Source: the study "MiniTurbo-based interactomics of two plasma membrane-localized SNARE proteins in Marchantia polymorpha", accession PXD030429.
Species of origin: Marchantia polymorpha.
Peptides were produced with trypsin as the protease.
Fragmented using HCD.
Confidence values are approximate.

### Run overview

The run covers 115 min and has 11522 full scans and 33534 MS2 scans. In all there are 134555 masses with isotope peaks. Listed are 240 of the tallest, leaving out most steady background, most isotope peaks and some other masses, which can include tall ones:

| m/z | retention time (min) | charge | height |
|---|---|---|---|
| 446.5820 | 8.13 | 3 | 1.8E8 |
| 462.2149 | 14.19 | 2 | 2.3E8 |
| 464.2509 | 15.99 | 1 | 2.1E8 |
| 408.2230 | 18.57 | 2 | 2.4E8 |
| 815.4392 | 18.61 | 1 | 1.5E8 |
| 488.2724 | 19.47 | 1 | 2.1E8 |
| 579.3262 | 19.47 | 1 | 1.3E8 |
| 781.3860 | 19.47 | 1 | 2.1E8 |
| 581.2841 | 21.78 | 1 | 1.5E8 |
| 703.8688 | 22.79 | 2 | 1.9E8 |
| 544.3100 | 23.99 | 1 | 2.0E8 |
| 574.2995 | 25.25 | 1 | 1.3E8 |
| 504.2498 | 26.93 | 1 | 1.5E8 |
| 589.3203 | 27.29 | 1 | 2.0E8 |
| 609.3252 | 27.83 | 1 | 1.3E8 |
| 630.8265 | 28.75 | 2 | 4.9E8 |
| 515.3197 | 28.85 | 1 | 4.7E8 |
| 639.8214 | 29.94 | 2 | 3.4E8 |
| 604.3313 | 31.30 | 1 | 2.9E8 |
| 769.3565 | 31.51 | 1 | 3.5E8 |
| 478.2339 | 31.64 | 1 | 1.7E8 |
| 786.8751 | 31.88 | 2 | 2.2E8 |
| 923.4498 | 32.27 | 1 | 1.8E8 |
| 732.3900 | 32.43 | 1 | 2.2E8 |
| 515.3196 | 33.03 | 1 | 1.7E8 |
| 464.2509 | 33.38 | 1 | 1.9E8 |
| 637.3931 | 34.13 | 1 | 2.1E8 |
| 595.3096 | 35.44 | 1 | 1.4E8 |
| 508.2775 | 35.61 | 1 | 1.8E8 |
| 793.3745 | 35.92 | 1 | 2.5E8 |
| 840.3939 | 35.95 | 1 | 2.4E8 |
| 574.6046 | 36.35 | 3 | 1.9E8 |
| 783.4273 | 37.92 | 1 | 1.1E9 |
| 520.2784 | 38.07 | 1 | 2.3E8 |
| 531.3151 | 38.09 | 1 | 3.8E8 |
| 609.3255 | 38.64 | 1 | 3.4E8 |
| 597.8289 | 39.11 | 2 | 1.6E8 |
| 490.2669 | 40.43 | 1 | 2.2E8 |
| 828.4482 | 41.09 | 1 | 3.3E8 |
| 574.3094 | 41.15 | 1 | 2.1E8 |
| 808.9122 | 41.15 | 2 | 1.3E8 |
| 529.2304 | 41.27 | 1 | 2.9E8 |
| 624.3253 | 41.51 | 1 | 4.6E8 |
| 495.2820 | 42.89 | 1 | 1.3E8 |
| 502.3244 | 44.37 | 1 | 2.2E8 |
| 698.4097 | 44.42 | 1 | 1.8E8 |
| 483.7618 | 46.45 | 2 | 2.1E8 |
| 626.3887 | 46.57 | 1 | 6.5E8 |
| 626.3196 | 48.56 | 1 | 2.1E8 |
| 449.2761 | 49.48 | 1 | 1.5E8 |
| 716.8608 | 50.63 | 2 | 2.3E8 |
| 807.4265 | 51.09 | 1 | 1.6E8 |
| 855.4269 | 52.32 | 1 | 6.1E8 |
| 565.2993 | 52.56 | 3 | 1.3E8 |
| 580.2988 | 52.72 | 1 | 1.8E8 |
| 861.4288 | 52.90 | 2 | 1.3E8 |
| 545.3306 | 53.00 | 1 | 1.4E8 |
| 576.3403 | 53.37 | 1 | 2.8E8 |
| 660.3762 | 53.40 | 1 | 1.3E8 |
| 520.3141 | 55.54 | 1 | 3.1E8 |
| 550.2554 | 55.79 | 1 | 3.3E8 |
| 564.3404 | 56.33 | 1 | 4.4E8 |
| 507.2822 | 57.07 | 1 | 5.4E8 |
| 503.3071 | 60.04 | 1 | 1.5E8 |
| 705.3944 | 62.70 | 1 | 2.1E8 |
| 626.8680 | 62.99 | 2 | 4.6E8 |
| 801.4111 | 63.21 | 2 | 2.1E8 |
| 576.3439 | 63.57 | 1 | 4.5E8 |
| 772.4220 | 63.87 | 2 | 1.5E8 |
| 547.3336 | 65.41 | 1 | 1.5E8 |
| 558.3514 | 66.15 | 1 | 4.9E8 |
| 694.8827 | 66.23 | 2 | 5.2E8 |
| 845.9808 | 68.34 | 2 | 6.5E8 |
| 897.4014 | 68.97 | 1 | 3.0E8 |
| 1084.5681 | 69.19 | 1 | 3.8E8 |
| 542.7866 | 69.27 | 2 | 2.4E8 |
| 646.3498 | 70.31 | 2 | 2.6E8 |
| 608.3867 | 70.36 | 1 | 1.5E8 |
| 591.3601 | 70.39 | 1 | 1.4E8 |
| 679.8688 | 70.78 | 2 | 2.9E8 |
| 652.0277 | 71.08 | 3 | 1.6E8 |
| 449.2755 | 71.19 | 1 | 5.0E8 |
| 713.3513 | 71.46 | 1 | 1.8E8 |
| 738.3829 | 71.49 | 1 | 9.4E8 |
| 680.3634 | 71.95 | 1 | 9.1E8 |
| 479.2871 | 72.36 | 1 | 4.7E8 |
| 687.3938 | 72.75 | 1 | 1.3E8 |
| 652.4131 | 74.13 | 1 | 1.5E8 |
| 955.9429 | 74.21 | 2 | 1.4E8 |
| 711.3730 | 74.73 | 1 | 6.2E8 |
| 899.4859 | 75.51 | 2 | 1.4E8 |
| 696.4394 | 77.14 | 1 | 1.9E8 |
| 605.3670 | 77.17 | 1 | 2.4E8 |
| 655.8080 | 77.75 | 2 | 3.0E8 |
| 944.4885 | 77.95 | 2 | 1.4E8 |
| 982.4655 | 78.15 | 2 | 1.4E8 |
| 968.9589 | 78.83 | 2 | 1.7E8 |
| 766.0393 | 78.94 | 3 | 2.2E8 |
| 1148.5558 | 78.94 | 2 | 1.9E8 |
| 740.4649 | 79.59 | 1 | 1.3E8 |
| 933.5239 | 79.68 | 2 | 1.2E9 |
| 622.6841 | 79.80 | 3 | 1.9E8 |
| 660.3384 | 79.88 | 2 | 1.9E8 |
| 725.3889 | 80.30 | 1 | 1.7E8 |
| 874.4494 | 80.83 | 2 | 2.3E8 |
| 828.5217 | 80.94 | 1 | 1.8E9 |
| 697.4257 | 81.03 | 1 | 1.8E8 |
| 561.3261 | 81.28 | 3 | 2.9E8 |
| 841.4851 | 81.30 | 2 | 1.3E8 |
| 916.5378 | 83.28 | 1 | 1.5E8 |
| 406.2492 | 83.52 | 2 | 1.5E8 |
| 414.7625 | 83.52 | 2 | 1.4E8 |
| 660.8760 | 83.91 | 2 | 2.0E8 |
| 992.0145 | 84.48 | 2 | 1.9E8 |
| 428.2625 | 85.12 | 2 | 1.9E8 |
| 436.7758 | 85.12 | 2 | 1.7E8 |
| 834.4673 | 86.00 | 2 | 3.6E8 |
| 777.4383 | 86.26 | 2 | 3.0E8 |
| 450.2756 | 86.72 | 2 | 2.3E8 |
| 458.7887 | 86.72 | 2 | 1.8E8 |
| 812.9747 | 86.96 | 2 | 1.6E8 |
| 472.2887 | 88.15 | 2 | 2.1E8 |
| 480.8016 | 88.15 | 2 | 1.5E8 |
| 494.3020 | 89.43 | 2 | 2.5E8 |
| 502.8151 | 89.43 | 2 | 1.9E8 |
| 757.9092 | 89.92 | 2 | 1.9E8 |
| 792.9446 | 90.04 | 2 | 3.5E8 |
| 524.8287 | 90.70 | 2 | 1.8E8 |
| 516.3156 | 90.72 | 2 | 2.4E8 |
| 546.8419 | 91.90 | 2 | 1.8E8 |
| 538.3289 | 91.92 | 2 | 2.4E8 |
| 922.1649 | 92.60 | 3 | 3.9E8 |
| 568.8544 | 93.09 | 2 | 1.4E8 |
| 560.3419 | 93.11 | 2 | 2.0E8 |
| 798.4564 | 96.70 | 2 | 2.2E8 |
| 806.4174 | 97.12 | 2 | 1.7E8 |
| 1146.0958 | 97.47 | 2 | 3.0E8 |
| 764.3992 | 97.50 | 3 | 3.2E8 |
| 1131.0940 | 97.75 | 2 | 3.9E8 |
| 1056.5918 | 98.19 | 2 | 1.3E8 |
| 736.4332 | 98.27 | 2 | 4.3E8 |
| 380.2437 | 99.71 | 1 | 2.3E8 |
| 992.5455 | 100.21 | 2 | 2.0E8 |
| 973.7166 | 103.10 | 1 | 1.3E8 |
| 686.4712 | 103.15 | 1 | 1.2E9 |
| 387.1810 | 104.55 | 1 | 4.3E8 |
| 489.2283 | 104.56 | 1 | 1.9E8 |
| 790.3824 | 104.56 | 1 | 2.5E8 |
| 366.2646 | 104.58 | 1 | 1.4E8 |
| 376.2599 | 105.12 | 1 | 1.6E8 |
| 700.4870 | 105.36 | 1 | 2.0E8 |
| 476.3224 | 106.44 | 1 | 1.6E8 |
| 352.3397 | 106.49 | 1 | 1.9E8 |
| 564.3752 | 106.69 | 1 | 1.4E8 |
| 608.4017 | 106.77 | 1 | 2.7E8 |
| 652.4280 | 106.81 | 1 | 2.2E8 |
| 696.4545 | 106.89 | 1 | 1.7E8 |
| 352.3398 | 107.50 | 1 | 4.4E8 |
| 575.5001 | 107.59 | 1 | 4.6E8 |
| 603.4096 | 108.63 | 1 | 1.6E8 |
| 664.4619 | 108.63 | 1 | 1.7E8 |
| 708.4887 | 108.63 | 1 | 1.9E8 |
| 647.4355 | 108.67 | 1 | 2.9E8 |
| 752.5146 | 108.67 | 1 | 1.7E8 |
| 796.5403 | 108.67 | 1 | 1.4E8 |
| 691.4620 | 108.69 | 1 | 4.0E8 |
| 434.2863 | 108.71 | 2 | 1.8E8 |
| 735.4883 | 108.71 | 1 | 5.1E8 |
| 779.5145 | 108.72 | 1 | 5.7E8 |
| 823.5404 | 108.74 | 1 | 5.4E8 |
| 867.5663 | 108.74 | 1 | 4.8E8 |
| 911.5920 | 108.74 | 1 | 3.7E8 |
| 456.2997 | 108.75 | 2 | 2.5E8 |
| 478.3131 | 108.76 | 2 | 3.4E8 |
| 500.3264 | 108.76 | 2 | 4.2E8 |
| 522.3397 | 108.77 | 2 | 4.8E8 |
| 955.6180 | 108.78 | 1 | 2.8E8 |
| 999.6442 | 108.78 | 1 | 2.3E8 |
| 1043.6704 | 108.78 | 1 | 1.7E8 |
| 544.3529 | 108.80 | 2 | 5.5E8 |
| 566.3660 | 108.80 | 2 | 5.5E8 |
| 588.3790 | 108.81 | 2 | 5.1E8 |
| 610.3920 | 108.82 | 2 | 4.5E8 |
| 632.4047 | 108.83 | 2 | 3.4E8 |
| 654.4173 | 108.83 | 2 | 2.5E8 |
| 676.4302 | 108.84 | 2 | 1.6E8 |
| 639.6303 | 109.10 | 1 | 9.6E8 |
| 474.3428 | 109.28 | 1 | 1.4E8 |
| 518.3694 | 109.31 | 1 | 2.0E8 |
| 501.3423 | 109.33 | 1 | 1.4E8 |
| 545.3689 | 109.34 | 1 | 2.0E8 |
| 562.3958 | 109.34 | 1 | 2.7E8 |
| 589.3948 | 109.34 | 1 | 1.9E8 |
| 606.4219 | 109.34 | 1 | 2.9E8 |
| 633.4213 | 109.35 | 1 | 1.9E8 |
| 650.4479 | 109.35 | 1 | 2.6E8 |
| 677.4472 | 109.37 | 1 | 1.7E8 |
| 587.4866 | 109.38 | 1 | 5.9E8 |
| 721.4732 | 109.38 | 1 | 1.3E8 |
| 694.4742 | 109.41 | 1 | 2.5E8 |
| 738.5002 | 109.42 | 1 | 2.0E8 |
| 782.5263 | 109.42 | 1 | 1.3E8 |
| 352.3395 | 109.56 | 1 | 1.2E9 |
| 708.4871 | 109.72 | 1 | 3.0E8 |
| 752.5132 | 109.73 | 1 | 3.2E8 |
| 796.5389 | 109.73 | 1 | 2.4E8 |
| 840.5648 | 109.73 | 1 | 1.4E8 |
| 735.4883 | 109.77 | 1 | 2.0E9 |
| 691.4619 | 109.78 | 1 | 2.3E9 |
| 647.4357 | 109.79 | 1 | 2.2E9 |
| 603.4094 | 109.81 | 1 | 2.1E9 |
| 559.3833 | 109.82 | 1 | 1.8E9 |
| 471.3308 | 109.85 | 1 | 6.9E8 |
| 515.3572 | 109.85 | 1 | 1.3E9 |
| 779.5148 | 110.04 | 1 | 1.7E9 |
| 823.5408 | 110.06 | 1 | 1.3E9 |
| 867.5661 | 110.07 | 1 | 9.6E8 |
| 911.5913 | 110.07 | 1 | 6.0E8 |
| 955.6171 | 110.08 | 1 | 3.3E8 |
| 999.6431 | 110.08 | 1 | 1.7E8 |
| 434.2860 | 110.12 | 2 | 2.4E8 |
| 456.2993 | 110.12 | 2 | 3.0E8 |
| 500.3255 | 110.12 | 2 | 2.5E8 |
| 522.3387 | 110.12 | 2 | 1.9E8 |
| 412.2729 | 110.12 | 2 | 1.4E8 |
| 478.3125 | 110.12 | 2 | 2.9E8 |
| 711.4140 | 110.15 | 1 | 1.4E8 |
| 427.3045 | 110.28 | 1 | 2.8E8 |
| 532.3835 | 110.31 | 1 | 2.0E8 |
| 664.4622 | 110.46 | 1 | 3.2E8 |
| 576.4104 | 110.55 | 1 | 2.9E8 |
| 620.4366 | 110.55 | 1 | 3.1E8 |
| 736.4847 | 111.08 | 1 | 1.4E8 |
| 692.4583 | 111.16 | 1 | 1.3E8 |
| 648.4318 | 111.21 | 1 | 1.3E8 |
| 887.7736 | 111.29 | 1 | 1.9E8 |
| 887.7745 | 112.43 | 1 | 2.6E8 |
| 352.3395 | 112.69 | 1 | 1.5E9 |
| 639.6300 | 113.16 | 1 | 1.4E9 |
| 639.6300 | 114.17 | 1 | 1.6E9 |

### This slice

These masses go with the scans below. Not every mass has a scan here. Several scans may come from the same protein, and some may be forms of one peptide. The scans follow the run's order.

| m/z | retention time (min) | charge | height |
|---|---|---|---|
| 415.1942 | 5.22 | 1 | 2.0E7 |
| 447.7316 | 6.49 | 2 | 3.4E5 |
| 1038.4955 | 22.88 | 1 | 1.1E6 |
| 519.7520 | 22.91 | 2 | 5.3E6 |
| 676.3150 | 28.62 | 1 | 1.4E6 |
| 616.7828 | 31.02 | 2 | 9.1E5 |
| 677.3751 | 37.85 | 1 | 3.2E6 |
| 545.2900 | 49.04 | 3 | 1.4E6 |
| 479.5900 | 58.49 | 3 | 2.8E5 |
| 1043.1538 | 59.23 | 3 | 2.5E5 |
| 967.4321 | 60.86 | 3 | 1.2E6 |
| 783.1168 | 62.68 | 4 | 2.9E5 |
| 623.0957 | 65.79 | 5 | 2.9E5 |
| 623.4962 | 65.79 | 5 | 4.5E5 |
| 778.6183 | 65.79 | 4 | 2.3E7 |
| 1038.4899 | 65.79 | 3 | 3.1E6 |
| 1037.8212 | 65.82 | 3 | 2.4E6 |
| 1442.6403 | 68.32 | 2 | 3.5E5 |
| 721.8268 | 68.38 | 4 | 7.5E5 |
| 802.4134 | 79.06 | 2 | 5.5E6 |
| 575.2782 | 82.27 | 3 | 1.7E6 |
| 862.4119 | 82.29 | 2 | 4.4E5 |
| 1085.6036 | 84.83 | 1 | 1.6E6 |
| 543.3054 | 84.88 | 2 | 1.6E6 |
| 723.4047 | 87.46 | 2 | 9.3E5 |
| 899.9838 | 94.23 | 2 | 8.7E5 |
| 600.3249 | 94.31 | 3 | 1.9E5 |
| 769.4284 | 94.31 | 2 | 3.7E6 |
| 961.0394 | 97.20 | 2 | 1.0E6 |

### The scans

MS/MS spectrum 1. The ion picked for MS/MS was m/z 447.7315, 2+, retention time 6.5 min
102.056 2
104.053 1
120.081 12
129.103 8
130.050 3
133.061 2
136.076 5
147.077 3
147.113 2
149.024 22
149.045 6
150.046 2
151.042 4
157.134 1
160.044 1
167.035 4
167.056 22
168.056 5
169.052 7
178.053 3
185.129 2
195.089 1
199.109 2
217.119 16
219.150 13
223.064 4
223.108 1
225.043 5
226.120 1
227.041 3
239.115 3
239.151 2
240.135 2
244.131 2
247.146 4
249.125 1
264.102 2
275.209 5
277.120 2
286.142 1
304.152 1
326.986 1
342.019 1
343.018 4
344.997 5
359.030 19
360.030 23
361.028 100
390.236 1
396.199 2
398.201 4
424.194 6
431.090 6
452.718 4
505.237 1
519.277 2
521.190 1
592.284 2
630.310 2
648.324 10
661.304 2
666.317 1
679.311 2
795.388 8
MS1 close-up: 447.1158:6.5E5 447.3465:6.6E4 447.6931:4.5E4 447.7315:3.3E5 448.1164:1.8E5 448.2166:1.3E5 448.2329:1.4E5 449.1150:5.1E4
Fragment matches:
* 147.11 = y1
* 275.21 = y2
* 390.24 = y3
* 519.28 = y4
* 648.32 = y5
* 795.39 = y6
* 398.20 = y6++
* 247.15 = b2
* 505.24 = b4
* 129.10 = y1-H2O
* 630.31 = y5-H2O
* 219.15 = a2
* 102.06 = imm E
* 120.08 = imm F
Possible sequences:
1. VFEEDKK	99%

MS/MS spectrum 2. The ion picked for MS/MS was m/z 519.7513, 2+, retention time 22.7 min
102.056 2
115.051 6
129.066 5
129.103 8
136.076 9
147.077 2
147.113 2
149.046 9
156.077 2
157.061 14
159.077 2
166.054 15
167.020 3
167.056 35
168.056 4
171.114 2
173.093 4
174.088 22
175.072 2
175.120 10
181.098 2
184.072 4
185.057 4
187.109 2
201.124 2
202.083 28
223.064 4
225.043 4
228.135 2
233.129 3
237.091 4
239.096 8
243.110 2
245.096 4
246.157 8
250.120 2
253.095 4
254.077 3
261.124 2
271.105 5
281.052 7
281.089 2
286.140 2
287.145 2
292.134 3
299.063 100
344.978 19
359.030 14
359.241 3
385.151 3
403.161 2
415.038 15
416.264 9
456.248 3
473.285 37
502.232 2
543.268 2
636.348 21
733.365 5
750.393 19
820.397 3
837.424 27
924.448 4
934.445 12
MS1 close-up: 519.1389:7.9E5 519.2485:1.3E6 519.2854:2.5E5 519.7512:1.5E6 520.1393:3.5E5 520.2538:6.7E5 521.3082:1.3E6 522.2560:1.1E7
Fragment matches:
* 175.12 = y1
* 246.16 = y2
* 359.24 = y3
* 416.26 = y4
* 473.29 = y5
* 636.35 = y6
* 750.39 = y7
* 837.42 = y8
* 202.08 = b2
* 403.16 = b4
* 733.37 = y7-NH3
* 820.40 = y8-NH3
* 184.07 = b2-H2O
* 185.06 = b2-NH3
* 271.11 = b3-H2O
* 385.15 = b4-H2O
* 174.09 = a2
* 261.12 = a3
* 115.05 = int GG
* 147.08 = int SS-CO
* 157.06 = int SS-H2O
* 171.11 = int GI
* 175.07 = int SS
* 228.14 = int GGI
* 136.08 = imm Y
Possible sequences:
1. NSSNYGGIAR	99%

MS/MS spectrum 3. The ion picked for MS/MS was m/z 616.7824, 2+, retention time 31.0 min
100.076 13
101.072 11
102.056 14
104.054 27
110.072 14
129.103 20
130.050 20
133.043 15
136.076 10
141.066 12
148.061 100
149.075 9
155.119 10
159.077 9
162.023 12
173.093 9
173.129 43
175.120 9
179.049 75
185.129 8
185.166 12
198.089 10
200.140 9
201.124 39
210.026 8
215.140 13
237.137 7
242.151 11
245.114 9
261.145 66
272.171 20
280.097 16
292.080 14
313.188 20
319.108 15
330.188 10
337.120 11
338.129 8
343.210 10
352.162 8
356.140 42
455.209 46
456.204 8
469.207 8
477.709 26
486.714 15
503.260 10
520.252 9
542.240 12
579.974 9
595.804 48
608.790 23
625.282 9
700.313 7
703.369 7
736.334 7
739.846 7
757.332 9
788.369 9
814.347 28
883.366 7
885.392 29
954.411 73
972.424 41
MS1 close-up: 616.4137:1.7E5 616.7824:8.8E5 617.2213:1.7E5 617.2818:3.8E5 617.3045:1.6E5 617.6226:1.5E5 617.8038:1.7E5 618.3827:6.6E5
Fragment matches:
* 148.06 = y1
* 261.15 = y2
* 356.14 = b3
* 455.21 = b4
* 542.24 = b5
* 700.31 = b7
* 757.33 = b8
* 814.35 = b9
* 885.39 = b10
* 972.42 = b11
* 486.71 = b11++
* 130.05 = y1-H2O
* 338.13 = b3-H2O
* 625.28 = b6-H2O
* 954.41 = b11-H2O
* 477.71 = b11-H2O++
* 141.07 = int TG-H2O
* 159.08 = int TG
* 173.13 = int SL-CO
* 201.12 = int SL
* 237.14 = int HV
* 102.06 = imm E
* 104.05 = imm M
* 110.07 = imm H
Possible sequences:
1. MSHVSTGGGASLE	99%

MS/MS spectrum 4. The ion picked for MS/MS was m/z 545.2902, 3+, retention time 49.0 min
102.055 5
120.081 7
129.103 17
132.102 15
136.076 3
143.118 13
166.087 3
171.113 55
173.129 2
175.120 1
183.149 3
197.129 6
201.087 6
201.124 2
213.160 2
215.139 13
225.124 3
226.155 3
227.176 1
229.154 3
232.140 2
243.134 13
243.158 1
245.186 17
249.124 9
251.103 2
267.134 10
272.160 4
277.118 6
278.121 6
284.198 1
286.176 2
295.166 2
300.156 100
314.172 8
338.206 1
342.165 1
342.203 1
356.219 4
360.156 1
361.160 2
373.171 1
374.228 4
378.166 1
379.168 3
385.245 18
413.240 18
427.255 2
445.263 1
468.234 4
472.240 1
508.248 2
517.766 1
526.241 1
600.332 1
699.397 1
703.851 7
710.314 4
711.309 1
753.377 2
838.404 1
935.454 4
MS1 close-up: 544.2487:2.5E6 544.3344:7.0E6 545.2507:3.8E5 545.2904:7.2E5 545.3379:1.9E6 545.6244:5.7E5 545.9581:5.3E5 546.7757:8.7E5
Fragment matches:
* 175.12 = y1
* 232.14 = y2
* 508.25 = y4
* 710.31 = y6
* 838.40 = y7
* 935.45 = y8
* 468.23 = y8++
* 517.77 = y9++
* 703.85 = y13++
* 753.38 = y14++
* 243.16 = b5++
* 600.33 = b6
* 699.40 = b7
* 102.06 = imm E
* 120.08 = imm F
Possible sequences:
1. KVSIGDVPKSDFEGR	90%

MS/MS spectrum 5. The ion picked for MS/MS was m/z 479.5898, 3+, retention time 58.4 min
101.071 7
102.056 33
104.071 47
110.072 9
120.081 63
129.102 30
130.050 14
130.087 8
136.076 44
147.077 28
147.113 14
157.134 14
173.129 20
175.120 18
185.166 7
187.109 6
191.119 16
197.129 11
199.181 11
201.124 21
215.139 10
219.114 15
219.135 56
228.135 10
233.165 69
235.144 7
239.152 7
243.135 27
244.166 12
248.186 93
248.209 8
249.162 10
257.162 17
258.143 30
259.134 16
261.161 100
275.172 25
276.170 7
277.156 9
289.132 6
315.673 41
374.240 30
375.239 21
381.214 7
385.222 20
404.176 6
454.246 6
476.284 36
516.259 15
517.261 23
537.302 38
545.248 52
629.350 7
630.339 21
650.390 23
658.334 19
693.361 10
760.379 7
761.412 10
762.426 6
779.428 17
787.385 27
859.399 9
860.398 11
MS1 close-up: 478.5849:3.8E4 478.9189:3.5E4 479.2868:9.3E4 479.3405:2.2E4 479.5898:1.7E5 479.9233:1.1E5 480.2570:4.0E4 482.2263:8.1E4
Fragment matches:
* 147.11 = y1
* 275.17 = y2
* 374.24 = y3
* 537.30 = y4
* 650.39 = y5
* 779.43 = y6
* 385.22 = b3
* 545.25 = b4
* 658.33 = b5
* 787.39 = b6
* 129.10 = y1-H2O
* 130.09 = y1-NH3
* 257.16 = y2-H2O
* 258.14 = y2-NH3
* 761.41 = y6-H2O
* 381.21 = y6-H2O++
* 630.34 = a5
* 101.07 = imm Q
* 102.06 = imm E
* 136.08 = imm Y
Possible sequences:
1. IRDC(+57.02)IELYVQK	99%

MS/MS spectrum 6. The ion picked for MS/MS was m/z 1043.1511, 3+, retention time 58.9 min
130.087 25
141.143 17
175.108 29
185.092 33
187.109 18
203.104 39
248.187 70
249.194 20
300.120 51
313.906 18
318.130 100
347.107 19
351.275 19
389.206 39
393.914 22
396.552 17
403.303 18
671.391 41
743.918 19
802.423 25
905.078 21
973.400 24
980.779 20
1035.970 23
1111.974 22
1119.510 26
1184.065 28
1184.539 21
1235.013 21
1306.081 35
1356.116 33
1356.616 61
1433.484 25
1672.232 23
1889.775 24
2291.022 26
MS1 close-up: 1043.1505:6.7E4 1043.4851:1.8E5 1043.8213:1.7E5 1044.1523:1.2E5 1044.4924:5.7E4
Fragment matches:
* 671.39 = y6
* 802.42 = y7
* 1119.51 = y20++
* 1184.07 = y21++
* 1356.12 = y25++
* 203.10 = b2
* 318.13 = b3
* 1306.08 = b25++
* 130.09 = y1-NH3
* 185.09 = b2-H2O
* 300.12 = b3-H2O
* 175.11 = a2
* 187.11 = int SV
* 1356.62 = y25++ isotope
Possible sequences:
1. TTDVTGSVESVETDKGEETNM(+15.99)VMPGDRVK	85%
2. other	15%

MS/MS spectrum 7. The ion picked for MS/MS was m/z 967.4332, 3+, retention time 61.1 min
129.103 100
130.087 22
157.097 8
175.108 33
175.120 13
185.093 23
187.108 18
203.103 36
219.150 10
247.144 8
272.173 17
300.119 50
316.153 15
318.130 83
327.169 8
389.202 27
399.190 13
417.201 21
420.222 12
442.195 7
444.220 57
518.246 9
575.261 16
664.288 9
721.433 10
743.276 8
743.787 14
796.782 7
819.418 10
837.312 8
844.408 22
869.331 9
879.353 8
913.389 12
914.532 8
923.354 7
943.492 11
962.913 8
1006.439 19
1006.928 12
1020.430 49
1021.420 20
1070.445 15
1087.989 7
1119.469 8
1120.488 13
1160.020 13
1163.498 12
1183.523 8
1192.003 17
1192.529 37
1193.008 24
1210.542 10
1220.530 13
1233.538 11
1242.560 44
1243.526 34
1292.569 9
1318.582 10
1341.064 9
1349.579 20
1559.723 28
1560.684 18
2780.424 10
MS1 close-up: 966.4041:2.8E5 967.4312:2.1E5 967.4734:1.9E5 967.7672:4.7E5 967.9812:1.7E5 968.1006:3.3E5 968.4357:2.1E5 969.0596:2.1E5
Relative to scan 6, the neutral mass is about 227.15 Da lighter. Shared peaks include that scan's b2 and b3. Shifted by that mass, divided by the ion's charge: scan 6's y25++ to 1242.56 (y23++ here).
Fragment matches:
* 175.12 = y1
* 444.22 = y4
* 1070.45 = y19++
* 1192.00 = y22++
* 1242.56 = y23++
* 1349.58 = y25++
* 203.10 = b2
* 318.13 = b3
* 417.20 = b4
* 518.25 = b5
* 575.26 = b6
* 1163.50 = b22++
* 1160.02 = y22-CH4SO++
* 1183.52 = y22-NH3++
* 1210.54 = y23-CH4SO++
* 1233.54 = y23-H2O++
* 1341.06 = y25-NH3++
* 185.09 = b2-H2O
* 300.12 = b3-H2O
* 399.19 = b4-H2O
* 1220.53 = b23-NH3++
* 175.11 = a2
* 389.20 = a4
* 187.11 = int SV
* 316.15 = int TDV
Possible sequences:
1. TTDVTGSVESVETDKGEETNM(+15.99)VMPGDR	85%
2. other	15%

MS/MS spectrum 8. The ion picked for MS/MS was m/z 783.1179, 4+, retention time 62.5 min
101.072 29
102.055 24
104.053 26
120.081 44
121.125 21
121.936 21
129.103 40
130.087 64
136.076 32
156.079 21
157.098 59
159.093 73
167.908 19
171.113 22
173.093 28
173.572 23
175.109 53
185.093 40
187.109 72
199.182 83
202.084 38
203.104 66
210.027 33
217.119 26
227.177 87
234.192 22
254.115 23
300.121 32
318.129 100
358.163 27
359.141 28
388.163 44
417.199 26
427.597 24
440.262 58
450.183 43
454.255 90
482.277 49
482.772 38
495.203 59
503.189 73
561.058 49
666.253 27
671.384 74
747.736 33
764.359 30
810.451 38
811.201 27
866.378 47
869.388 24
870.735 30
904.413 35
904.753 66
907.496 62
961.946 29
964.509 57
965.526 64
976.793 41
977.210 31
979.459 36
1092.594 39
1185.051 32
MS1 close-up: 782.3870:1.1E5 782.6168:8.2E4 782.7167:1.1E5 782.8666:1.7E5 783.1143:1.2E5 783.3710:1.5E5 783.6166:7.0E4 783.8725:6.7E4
Fragment matches:
* 671.38 = y6
* 961.95 = y17++
* 870.74 = y24+++
* 904.41 = y25+++
* 203.10 = b2
* 318.13 = b3
* 417.20 = b4
* 129.10 = y1-H2O
* 130.09 = y1-NH3
* 185.09 = b2-H2O
* 300.12 = b3-H2O
* 175.11 = a2
* 102.06 = imm E
* 104.05 = imm M
* 904.75 = y25+++ isotope
Possible sequences:
1. TTDVTGSVESVETDKGEETNMVM(+15.99)PGDRVK isolated at M+2	30%
2. TTDVTGSVESVETDKGEETNM(+15.99)VMPGDRVK isolated at M+2	30%
3. other	40%

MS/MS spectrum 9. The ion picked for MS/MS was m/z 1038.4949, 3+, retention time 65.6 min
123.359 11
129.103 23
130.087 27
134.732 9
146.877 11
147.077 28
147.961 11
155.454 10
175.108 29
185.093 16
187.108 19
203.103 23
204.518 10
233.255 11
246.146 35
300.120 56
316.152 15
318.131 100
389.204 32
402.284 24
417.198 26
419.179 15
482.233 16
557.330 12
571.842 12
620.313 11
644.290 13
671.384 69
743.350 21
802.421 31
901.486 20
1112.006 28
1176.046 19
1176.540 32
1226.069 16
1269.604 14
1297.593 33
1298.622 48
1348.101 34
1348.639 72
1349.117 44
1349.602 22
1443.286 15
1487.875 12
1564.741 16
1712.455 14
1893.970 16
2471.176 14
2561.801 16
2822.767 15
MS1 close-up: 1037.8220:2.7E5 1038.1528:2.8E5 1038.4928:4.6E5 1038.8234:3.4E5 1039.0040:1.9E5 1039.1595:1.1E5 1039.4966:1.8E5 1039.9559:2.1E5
Fragment matches:
* 402.28 = y3
* 671.38 = y6
* 802.42 = y7
* 901.49 = y8
* 1112.01 = y20++
* 1176.54 = y21++
* 1226.07 = y22++
* 1269.60 = y23++
* 1348.64 = y25++
* 203.10 = b2
* 318.13 = b3
* 417.20 = b4
* 129.10 = y1-H2O
* 130.09 = y1-NH3
* 185.09 = b2-H2O
* 300.12 = b3-H2O
* 644.29 = b7-H2O
* 743.35 = b8-H2O
* 175.11 = a2
* 389.20 = a4
* 187.11 = int SV
* 316.15 = int TDV
Possible sequences:
1. TTDVTGSVESVETDKGEETN(+0.98)MVMPGDRVK isolated at M+1	80%
2. TTDVTGSVESVETDKGEETNMVMPGDRVK isolated at M+2	10%

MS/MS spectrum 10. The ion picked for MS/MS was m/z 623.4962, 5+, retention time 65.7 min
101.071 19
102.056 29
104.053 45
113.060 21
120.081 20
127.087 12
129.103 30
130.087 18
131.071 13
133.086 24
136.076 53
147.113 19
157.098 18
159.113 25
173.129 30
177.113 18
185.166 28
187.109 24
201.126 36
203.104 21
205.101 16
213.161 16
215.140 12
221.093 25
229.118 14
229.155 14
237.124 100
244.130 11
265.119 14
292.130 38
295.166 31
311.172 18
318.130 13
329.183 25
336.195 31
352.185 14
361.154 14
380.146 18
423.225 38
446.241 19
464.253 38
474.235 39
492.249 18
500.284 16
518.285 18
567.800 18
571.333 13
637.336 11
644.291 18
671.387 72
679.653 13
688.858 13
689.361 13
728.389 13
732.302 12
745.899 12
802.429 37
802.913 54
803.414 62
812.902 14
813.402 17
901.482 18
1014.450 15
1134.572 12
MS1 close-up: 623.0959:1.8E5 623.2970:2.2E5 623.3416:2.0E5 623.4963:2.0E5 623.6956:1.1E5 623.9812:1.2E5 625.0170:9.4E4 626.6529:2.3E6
Fragment matches:
* 147.11 = y1
* 671.39 = y6
* 336.20 = y6++
* 802.43 = y7
* 901.48 = y8
* 203.10 = b2
* 318.13 = b3
* 129.10 = y1-H2O
* 130.09 = y1-NH3
* 229.16 = y2-NH3
* 500.28 = y4-NH3
* 644.29 = b7-H2O
* 244.13 = int GSV
* 102.06 = imm E
* 104.05 = imm M
Possible sequences:
1. TTDVTGSVESVETDKGEETNMVMPGDRVK isolated at M+2	60%
2. other	40%

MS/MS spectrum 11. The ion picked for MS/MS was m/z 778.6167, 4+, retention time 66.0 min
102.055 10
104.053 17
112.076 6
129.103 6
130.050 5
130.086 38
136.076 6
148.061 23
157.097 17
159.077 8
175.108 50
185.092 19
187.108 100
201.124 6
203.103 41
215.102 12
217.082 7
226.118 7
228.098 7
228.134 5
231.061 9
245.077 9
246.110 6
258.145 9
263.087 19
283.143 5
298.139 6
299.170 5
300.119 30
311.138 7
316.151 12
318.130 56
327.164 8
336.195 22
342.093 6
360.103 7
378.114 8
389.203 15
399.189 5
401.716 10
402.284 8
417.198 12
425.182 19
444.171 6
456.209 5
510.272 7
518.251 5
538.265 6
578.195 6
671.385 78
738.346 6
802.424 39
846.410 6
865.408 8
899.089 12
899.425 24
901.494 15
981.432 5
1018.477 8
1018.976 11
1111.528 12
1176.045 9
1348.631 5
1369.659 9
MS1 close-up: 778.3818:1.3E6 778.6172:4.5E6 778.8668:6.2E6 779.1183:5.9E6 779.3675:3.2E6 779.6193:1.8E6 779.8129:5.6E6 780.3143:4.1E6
Against scan 6, the neutral mass is about 15.99 Da lighter. The peaks in common include scan 6's b2, b3, y6 and y7. Moved by the same mass, divided by the ion's charge: scan 6's y20++ to 1111.53, y21++ to 1176.05.
Fragment matches:
* 402.28 = y3
* 671.39 = y6
* 336.20 = y6++
* 802.42 = y7
* 401.72 = y7++
* 901.49 = y8
* 1018.48 = y18++
* 1111.53 = y20++
* 1176.05 = y21++
* 865.41 = y24+++
* 899.09 = y25+++
* 203.10 = b2
* 318.13 = b3
* 417.20 = b4
* 518.25 = b5
* 129.10 = y1-H2O
* 130.09 = y1-NH3
* 185.09 = b2-H2O
* 300.12 = b3-H2O
* 399.19 = b4-H2O
* 175.11 = a2
* 389.20 = a4
* 159.08 = int TG
* 187.11 = int SV
* 201.12 = int VT
* 215.10 = int DV
* 217.08 = int TD
* 228.10 = int TGS-H2O
* 246.11 = int TGS
* 258.15 = int VTG
* 298.14 = int TDV-H2O
* 316.15 = int TDV
* 102.06 = imm E
* 104.05 = imm M
* 899.43 = y25+++ isotope
* 1018.98 = y18++ isotope
Possible sequences:
1. TTDVTGSVESVETDKGEETNMVMPGDRVK	90%

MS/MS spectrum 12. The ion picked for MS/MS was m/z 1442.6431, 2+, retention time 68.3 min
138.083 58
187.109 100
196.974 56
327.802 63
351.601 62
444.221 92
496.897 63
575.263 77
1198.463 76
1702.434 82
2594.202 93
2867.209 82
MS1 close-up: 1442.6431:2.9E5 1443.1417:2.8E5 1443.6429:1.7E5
Fragment matches:
* 444.22 = y4
* 575.26 = b6
Possible sequences:
1. TTDVTGSVESVETDKGEETNMVMPGDR	60%
2. other	40%

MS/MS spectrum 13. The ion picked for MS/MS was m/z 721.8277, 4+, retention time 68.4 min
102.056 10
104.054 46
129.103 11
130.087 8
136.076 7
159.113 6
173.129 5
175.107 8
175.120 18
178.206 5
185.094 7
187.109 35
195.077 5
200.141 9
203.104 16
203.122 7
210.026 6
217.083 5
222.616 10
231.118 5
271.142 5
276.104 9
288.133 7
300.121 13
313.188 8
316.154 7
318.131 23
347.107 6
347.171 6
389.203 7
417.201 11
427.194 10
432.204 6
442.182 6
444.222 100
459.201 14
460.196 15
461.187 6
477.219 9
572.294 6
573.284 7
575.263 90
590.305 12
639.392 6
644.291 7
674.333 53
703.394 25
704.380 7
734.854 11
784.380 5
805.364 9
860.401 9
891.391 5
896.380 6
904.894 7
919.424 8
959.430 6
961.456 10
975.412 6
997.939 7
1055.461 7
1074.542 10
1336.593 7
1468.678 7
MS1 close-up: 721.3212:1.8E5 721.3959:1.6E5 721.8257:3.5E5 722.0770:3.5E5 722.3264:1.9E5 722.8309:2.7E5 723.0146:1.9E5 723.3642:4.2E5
Compared with scan 7, the neutral mass is about 16.00 Da lighter. Recurring here: scan 7's b2, b3, b4, b6, y1 and y4.
Fragment matches:
* 175.12 = y1
* 347.17 = y3
* 444.22 = y4
* 222.62 = y4++
* 288.13 = y5++
* 674.33 = y6
* 805.36 = y7
* 919.42 = y8
* 904.89 = y16++
* 997.94 = y18++
* 203.10 = b2
* 318.13 = b3
* 417.20 = b4
* 575.26 = b6
* 427.19 = y4-NH3
* 896.38 = y16-NH3++
* 185.09 = b2-H2O
* 300.12 = b3-H2O
* 644.29 = b7-H2O
* 959.43 = b10-H2O
* 175.11 = a2
* 389.20 = a4
* 159.11 = int SV-CO
* 187.11 = int SV
* 203.12 = int MV-CO
* 217.08 = int TD
* 231.12 = int MV
* 316.15 = int TDV
* 102.06 = imm E
* 104.05 = imm M
Possible sequences:
1. TTDVTGSVESVETDKGEETNMVMPGDR	99%

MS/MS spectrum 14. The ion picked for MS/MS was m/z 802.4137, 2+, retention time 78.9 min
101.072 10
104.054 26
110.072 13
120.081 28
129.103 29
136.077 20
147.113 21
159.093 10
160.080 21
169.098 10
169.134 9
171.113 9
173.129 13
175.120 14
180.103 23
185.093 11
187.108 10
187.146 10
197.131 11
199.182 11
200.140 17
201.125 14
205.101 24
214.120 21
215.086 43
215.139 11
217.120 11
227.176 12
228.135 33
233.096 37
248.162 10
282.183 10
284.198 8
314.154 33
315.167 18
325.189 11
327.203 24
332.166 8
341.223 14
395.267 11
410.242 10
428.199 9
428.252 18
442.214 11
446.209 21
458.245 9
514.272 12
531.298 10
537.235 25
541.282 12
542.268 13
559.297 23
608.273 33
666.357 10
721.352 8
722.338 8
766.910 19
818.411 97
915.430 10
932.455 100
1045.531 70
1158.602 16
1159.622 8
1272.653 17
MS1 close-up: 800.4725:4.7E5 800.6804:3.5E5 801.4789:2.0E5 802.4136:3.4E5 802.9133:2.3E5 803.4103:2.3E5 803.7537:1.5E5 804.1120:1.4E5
Fragment matches:
* 147.11 = y1
* 248.16 = y2
* 537.24 = y4
* 608.27 = y5
* 721.35 = y6
* 818.41 = y7
* 932.46 = y8
* 1045.53 = y9
* 1272.65 = y11
* 233.10 = b2
* 332.17 = b3
* 446.21 = b4
* 559.30 = b5
* 129.10 = y1-H2O
* 915.43 = y8-NH3
* 514.27 = y9-H2O++
* 215.09 = b2-H2O
* 314.15 = b3-H2O
* 428.20 = b4-H2O
* 541.28 = b5-H2O
* 542.27 = b5-NH3
* 205.10 = a2
* 531.30 = a5
* 173.13 = int TV-CO
* 199.18 = int LI-CO
* 200.14 = int NL-CO
* 201.13 = int TV
* 214.12 = int VN
* 227.18 = int LI
* 228.14 = int NL
* 282.18 = int PIA
* 315.17 = int TVN
* 325.19 = int INP
* 327.20 = int VNL
* 341.22 = int NLI
* 428.25 = int TVNL
* 442.21 = int PIAC(+57.02)
* 104.05 = imm M
Possible sequences:
1. MTVNLINPIAC(+57.02)ETK	99%

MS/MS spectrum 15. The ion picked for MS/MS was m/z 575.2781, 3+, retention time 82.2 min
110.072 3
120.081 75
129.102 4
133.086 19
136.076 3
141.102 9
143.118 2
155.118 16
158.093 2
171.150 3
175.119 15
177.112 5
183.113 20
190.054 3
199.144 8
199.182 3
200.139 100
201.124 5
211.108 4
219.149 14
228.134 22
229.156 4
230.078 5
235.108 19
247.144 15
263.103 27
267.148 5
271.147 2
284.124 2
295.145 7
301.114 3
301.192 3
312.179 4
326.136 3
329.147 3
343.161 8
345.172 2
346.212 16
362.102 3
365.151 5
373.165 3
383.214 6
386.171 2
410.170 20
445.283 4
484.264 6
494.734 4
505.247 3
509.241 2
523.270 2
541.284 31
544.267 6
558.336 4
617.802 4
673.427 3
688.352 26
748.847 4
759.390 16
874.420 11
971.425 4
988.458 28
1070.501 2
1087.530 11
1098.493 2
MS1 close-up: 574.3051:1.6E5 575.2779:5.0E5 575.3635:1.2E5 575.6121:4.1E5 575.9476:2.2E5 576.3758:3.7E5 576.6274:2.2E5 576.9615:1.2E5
Fragment matches:
* 175.12 = y1
* 312.18 = y2
* 383.21 = y3
* 484.26 = y4
* 541.28 = y5
* 271.15 = y5++
* 688.35 = y6
* 759.39 = y7
* 874.42 = y8
* 988.46 = y9
* 494.73 = y9++
* 1087.53 = y10
* 544.27 = y10++
* 617.80 = y11++
* 748.85 = y13++
* 228.13 = b2
* 343.16 = b3
* 158.09 = y1-NH3
* 523.27 = y5-H2O
* 971.43 = y9-NH3
* 1070.50 = y10-NH3
* 211.11 = b2-NH3
* 326.14 = b3-NH3
* 200.14 = a2
* 219.15 = int FV-CO
* 230.08 = int ND
* 235.11 = int DF-CO
* 247.14 = int FV
* 263.10 = int DF
* 267.15 = int FF-CO
* 295.15 = int FF
* 301.11 = int NDA
* 329.15 = int VND
* 410.17 = int DFF
* 509.24 = int DFFV
* 110.07 = imm H
* 120.08 = imm F
Possible sequences:
1. NIDFFVNDAFGTAHR	99%

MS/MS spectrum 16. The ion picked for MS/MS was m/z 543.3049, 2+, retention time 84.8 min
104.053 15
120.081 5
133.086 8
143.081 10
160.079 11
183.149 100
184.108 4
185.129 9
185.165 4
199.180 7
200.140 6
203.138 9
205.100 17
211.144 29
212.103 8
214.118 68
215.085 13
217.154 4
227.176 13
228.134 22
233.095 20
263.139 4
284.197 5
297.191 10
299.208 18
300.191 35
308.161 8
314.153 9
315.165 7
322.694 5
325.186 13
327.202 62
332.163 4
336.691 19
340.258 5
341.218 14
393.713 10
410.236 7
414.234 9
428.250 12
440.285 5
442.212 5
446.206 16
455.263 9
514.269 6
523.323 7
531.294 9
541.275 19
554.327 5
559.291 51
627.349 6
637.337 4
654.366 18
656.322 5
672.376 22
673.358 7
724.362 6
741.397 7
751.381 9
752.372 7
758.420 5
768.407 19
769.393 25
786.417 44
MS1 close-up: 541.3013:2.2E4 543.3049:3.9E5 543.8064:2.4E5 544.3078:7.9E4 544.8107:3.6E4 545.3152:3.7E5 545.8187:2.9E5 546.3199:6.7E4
Relative to scan 14, this peptide measures about 518.22 Da lighter. Shared peaks include that scan's b2, b3, b4 and b5. Moved by the same mass: scan 14's y6 to 203.14 (y2 here), y7 to 300.19 (y3 here), y8 to 414.23 (y4 here).
Fragment matches:
* 203.14 = y2
* 300.19 = y3
* 414.23 = y4
* 233.10 = b2
* 332.16 = b3
* 446.21 = b4
* 559.29 = b5
* 672.38 = b6
* 786.42 = b7
* 185.13 = y2-H2O
* 215.09 = b2-H2O
* 314.15 = b3-H2O
* 541.28 = b5-H2O
* 654.37 = b6-H2O
* 768.41 = b7-H2O
* 769.39 = b7-NH3
* 205.10 = a2
* 531.29 = a5
* 758.42 = a7
* 315.17 = int TVN
* 325.19 = int INP
* 327.20 = int VNL
* 341.22 = int NLI
* 428.25 = int TVNL
* 440.29 = int VNLI
* 455.26 = int NLIN
* 104.05 = imm M
Possible sequences:
1. MTVNLINPIA	99%

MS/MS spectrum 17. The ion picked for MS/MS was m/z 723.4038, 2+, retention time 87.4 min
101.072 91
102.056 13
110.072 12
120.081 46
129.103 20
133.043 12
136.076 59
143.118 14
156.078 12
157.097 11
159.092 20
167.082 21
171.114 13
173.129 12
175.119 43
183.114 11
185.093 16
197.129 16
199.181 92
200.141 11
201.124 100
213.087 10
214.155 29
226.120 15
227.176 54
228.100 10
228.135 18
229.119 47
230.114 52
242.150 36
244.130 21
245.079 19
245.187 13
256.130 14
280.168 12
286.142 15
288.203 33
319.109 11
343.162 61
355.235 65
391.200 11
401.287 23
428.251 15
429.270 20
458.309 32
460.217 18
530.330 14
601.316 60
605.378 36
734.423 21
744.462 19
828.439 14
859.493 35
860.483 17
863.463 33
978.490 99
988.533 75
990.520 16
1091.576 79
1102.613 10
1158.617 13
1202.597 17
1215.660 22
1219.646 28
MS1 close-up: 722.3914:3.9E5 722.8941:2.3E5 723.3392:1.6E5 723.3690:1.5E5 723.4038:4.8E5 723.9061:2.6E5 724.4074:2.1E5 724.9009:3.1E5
Fragment matches:
* 175.12 = y1
* 288.20 = y2
* 401.29 = y3
* 458.31 = y4
* 605.38 = y5
* 734.42 = y6
* 863.46 = y7
* 978.49 = y8
* 1091.58 = y9
* 227.18 = b2
* 355.24 = b3
* 1202.60 = y10-NH3
* 601.32 = y10-H2O++
* 199.18 = a2
* 143.12 = int GI-CO
* 171.11 = int GI
* 201.12 = int ID-CO
* 214.16 = int LQ-CO
* 229.12 = int ID
* 242.15 = int LQ
* 245.08 = int DE
* 101.07 = imm Q
* 102.06 = imm E
* 120.08 = imm F
Possible sequences:
1. LLQIDEEFGILR	99%

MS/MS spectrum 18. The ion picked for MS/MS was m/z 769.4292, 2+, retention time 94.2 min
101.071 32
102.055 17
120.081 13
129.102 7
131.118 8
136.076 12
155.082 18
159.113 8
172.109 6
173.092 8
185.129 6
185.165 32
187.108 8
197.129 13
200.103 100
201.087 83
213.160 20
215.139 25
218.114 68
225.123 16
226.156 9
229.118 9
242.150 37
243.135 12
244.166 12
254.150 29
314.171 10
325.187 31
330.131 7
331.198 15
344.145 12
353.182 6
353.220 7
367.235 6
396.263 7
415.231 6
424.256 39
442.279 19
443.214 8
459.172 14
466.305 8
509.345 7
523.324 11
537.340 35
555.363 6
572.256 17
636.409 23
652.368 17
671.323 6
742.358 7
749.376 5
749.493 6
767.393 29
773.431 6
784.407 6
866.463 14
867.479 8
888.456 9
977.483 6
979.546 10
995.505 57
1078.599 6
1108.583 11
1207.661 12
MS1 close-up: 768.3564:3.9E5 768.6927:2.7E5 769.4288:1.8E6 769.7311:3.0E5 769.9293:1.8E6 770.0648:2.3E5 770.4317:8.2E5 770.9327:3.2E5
Fragment matches:
* 218.11 = y2
* 331.20 = y3
* 213.16 = b2
* 367.24 = b4
* 466.31 = b5
* 537.34 = b6
* 636.41 = b7
* 749.49 = b8
* 979.55 = b10
* 1207.66 = b12
* 200.10 = y2-H2O
* 201.09 = y2-NH3
* 314.17 = y3-NH3
* 443.21 = y4-NH3
* 185.17 = a2
* 509.35 = a6
* 254.15 = int PGV
* 325.19 = int PGVA
* 330.13 = int DDV
* 344.15 = int LDD
* 424.26 = int PGVAV
* 459.17 = int DDVE
* 101.07 = imm Q
* 102.06 = imm E
Possible sequences:
1. VLPGVAVLDDVEIQA	99%

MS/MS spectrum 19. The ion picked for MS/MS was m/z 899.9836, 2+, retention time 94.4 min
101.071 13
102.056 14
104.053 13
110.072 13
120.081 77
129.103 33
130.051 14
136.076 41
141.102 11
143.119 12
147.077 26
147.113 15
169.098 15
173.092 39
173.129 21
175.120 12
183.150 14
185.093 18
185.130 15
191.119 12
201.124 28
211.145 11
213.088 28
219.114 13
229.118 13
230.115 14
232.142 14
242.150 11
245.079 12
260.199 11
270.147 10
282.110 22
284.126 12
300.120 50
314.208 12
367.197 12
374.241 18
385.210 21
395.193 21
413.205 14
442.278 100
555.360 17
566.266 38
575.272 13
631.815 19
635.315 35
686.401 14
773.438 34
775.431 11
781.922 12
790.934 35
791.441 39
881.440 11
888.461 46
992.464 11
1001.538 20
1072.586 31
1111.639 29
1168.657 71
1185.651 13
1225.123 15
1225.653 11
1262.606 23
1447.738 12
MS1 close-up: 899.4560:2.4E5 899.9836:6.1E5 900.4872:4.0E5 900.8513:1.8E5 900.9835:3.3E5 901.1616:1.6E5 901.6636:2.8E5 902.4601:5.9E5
Fragment matches:
* 147.11 = y1
* 260.20 = y2
* 374.24 = y4
* 1111.64 = y11
* 1168.66 = y12
* 790.93 = y16++
* 219.11 = b2
* 129.10 = y1-H2O
* 781.92 = y16-H2O++
* 191.12 = a2
* 282.11 = int PDS-H2O
* 284.13 = int APD
* 300.12 = int PDS
* 413.21 = int PDSI
* 102.06 = imm E
* 120.08 = imm F
* 791.44 = y16++ isotope
Possible sequences:
1. FAPDSIGPEVEGLIGGLK	90%

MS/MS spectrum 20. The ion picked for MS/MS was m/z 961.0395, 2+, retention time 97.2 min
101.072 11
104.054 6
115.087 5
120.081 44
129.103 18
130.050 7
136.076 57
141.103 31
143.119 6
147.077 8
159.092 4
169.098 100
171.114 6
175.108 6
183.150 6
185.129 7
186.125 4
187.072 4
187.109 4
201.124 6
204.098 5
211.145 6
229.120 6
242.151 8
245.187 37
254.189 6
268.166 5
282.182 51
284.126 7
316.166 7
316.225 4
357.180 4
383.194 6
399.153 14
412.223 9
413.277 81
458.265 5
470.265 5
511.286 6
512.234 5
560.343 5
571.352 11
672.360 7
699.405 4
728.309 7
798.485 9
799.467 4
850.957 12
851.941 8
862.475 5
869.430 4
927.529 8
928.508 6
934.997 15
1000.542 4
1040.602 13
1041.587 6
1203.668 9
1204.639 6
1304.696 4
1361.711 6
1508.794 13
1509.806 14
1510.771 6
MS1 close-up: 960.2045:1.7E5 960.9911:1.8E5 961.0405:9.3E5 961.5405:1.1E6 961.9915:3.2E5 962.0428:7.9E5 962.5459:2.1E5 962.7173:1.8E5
Fragment matches:
* 245.19 = y2
* 316.23 = y3
* 413.28 = y4
* 560.34 = y5
* 458.27 = b4
* 571.35 = b5
* 699.41 = b6
* 798.49 = b7
* 927.53 = b8
* 1040.60 = b9
* 1203.67 = b10
* 1304.70 = b11
* 1361.71 = b12
* 1508.79 = b13
* 1204.64 = y11-H2O
* 672.36 = b12-H2O++
* 141.10 = int PA-CO
* 169.10 = int PA
* 185.13 = int AL
* 201.12 = int DL-CO
* 229.12 = int DL
* 242.15 = int IQ
* 282.18 = int PAL
* 316.17 = int FPA
* 357.18 = int QVE
* 470.27 = int DLIQ
* 101.07 = imm Q
* 120.08 = imm F
* 136.08 = imm Y
* 1509.81 = b13 isotope
Possible sequences:
1. KTDLIQVEIYTGFPALL	99%

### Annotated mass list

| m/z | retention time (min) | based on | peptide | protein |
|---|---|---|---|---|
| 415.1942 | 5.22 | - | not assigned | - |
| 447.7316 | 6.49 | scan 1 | VFEEDKK | rps3 |
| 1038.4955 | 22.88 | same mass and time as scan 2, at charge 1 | NSSNYGGIAR | rps3 |
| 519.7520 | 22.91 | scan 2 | NSSNYGGIAR | rps3 |
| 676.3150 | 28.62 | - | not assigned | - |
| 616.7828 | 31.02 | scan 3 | MSHVSTGGGASLE | Phosphoglycerate kinase (A0A176VXE6) |
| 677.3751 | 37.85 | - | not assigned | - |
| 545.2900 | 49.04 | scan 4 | KVSIGDVPKSDFEGR | Phosphoglycerate kinase (A0A176VXE6) |
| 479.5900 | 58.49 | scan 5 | IRDC(+57.02)IELYVQK | rps3 |
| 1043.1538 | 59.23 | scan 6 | TTDVTGSVESVETDKGEETNM(+15.99)VMPGDRVK | Elongation factor Tu (A0A176VVX8) |
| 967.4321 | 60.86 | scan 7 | TTDVTGSVESVETDKGEETNM(+15.99)VMPGDR | Elongation factor Tu (A0A176VVX8) |
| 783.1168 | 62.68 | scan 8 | TTDVTGSVESVETDKGEETNMVM(+15.99)PGDRVK isolated at M+2 (only a guess) | Elongation factor Tu (A0A176VVX8), if the peptide is right |
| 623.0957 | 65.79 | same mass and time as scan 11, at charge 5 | TTDVTGSVESVETDKGEETNMVMPGDRVK | Elongation factor Tu (A0A176VVX8) |
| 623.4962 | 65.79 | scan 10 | TTDVTGSVESVETDKGEETNMVMPGDRVK isolated at M+2 (uncertain) | Elongation factor Tu (A0A176VVX8), if the peptide is right |
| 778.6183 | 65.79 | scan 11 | TTDVTGSVESVETDKGEETNMVMPGDRVK | Elongation factor Tu (A0A176VVX8) |
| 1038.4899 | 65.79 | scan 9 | TTDVTGSVESVETDKGEETN(+0.98)MVMPGDRVK isolated at M+1 (uncertain) | Elongation factor Tu (A0A176VVX8) |
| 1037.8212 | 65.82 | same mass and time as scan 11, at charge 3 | TTDVTGSVESVETDKGEETNMVMPGDRVK | Elongation factor Tu (A0A176VVX8) |
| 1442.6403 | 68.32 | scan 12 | TTDVTGSVESVETDKGEETNMVMPGDR (uncertain) | Elongation factor Tu (A0A176VVX8), if the peptide is right |
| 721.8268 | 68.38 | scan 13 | TTDVTGSVESVETDKGEETNMVMPGDR | Elongation factor Tu (A0A176VVX8) |
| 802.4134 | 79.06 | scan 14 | MTVNLINPIAC(+57.02)ETK | Elongation factor Tu (A0A176VVX8) |
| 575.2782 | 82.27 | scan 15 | NIDFFVNDAFGTAHR | Phosphoglycerate kinase (A0A176VXE6) |
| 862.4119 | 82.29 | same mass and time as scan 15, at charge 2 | NIDFFVNDAFGTAHR | Phosphoglycerate kinase (A0A176VXE6) |
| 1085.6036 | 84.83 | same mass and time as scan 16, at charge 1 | MTVNLINPIA | Elongation factor Tu (A0A176VVX8) |
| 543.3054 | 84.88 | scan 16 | MTVNLINPIA | Elongation factor Tu (A0A176VVX8) |
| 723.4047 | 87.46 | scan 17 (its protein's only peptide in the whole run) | LLQIDEEFGILR | Putative tRNA (cytidine(32)/guanosine(34)-2'-O)-methyltransferase (A0A176WB73) (rests on one peptide) |
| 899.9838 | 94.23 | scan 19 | FAPDSIGPEVEGLIGGLK | Phosphoglycerate kinase (A0A176VXE6) |
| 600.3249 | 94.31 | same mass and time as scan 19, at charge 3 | FAPDSIGPEVEGLIGGLK | Phosphoglycerate kinase (A0A176VXE6) |
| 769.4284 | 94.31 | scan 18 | VLPGVAVLDDVEIQA | Phosphoglycerate kinase (A0A176VXE6) |
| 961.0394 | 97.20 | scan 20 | KTDLIQVEIYTGFPALL | rps3 |

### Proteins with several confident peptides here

- Scans 1, 2, 5 and 20: 4 peptides of Small ribosomal subunit protein uS3c (rps3, P06356). These scans cover residues 31-48, 52-61 and 67-83 of its 217 residues.
- Scans 3, 4, 15, 18 and 19: 5 peptides of Phosphoglycerate kinase (AXG93_1543s1030, A0A176VXE6). These scans cover residues 100-114, 191-208, 238-252, 470-482 and 488-502 of its 502 residues.
- Scans 6, 7, 9, 11, 13, 14 and 16: 4 peptides of Elongation factor Tu (AXG93_1052s1180, A0A176VVX8). These scans cover residues 457-499 of its 521 residues. Scans 8, 10 and 12 may belong here too.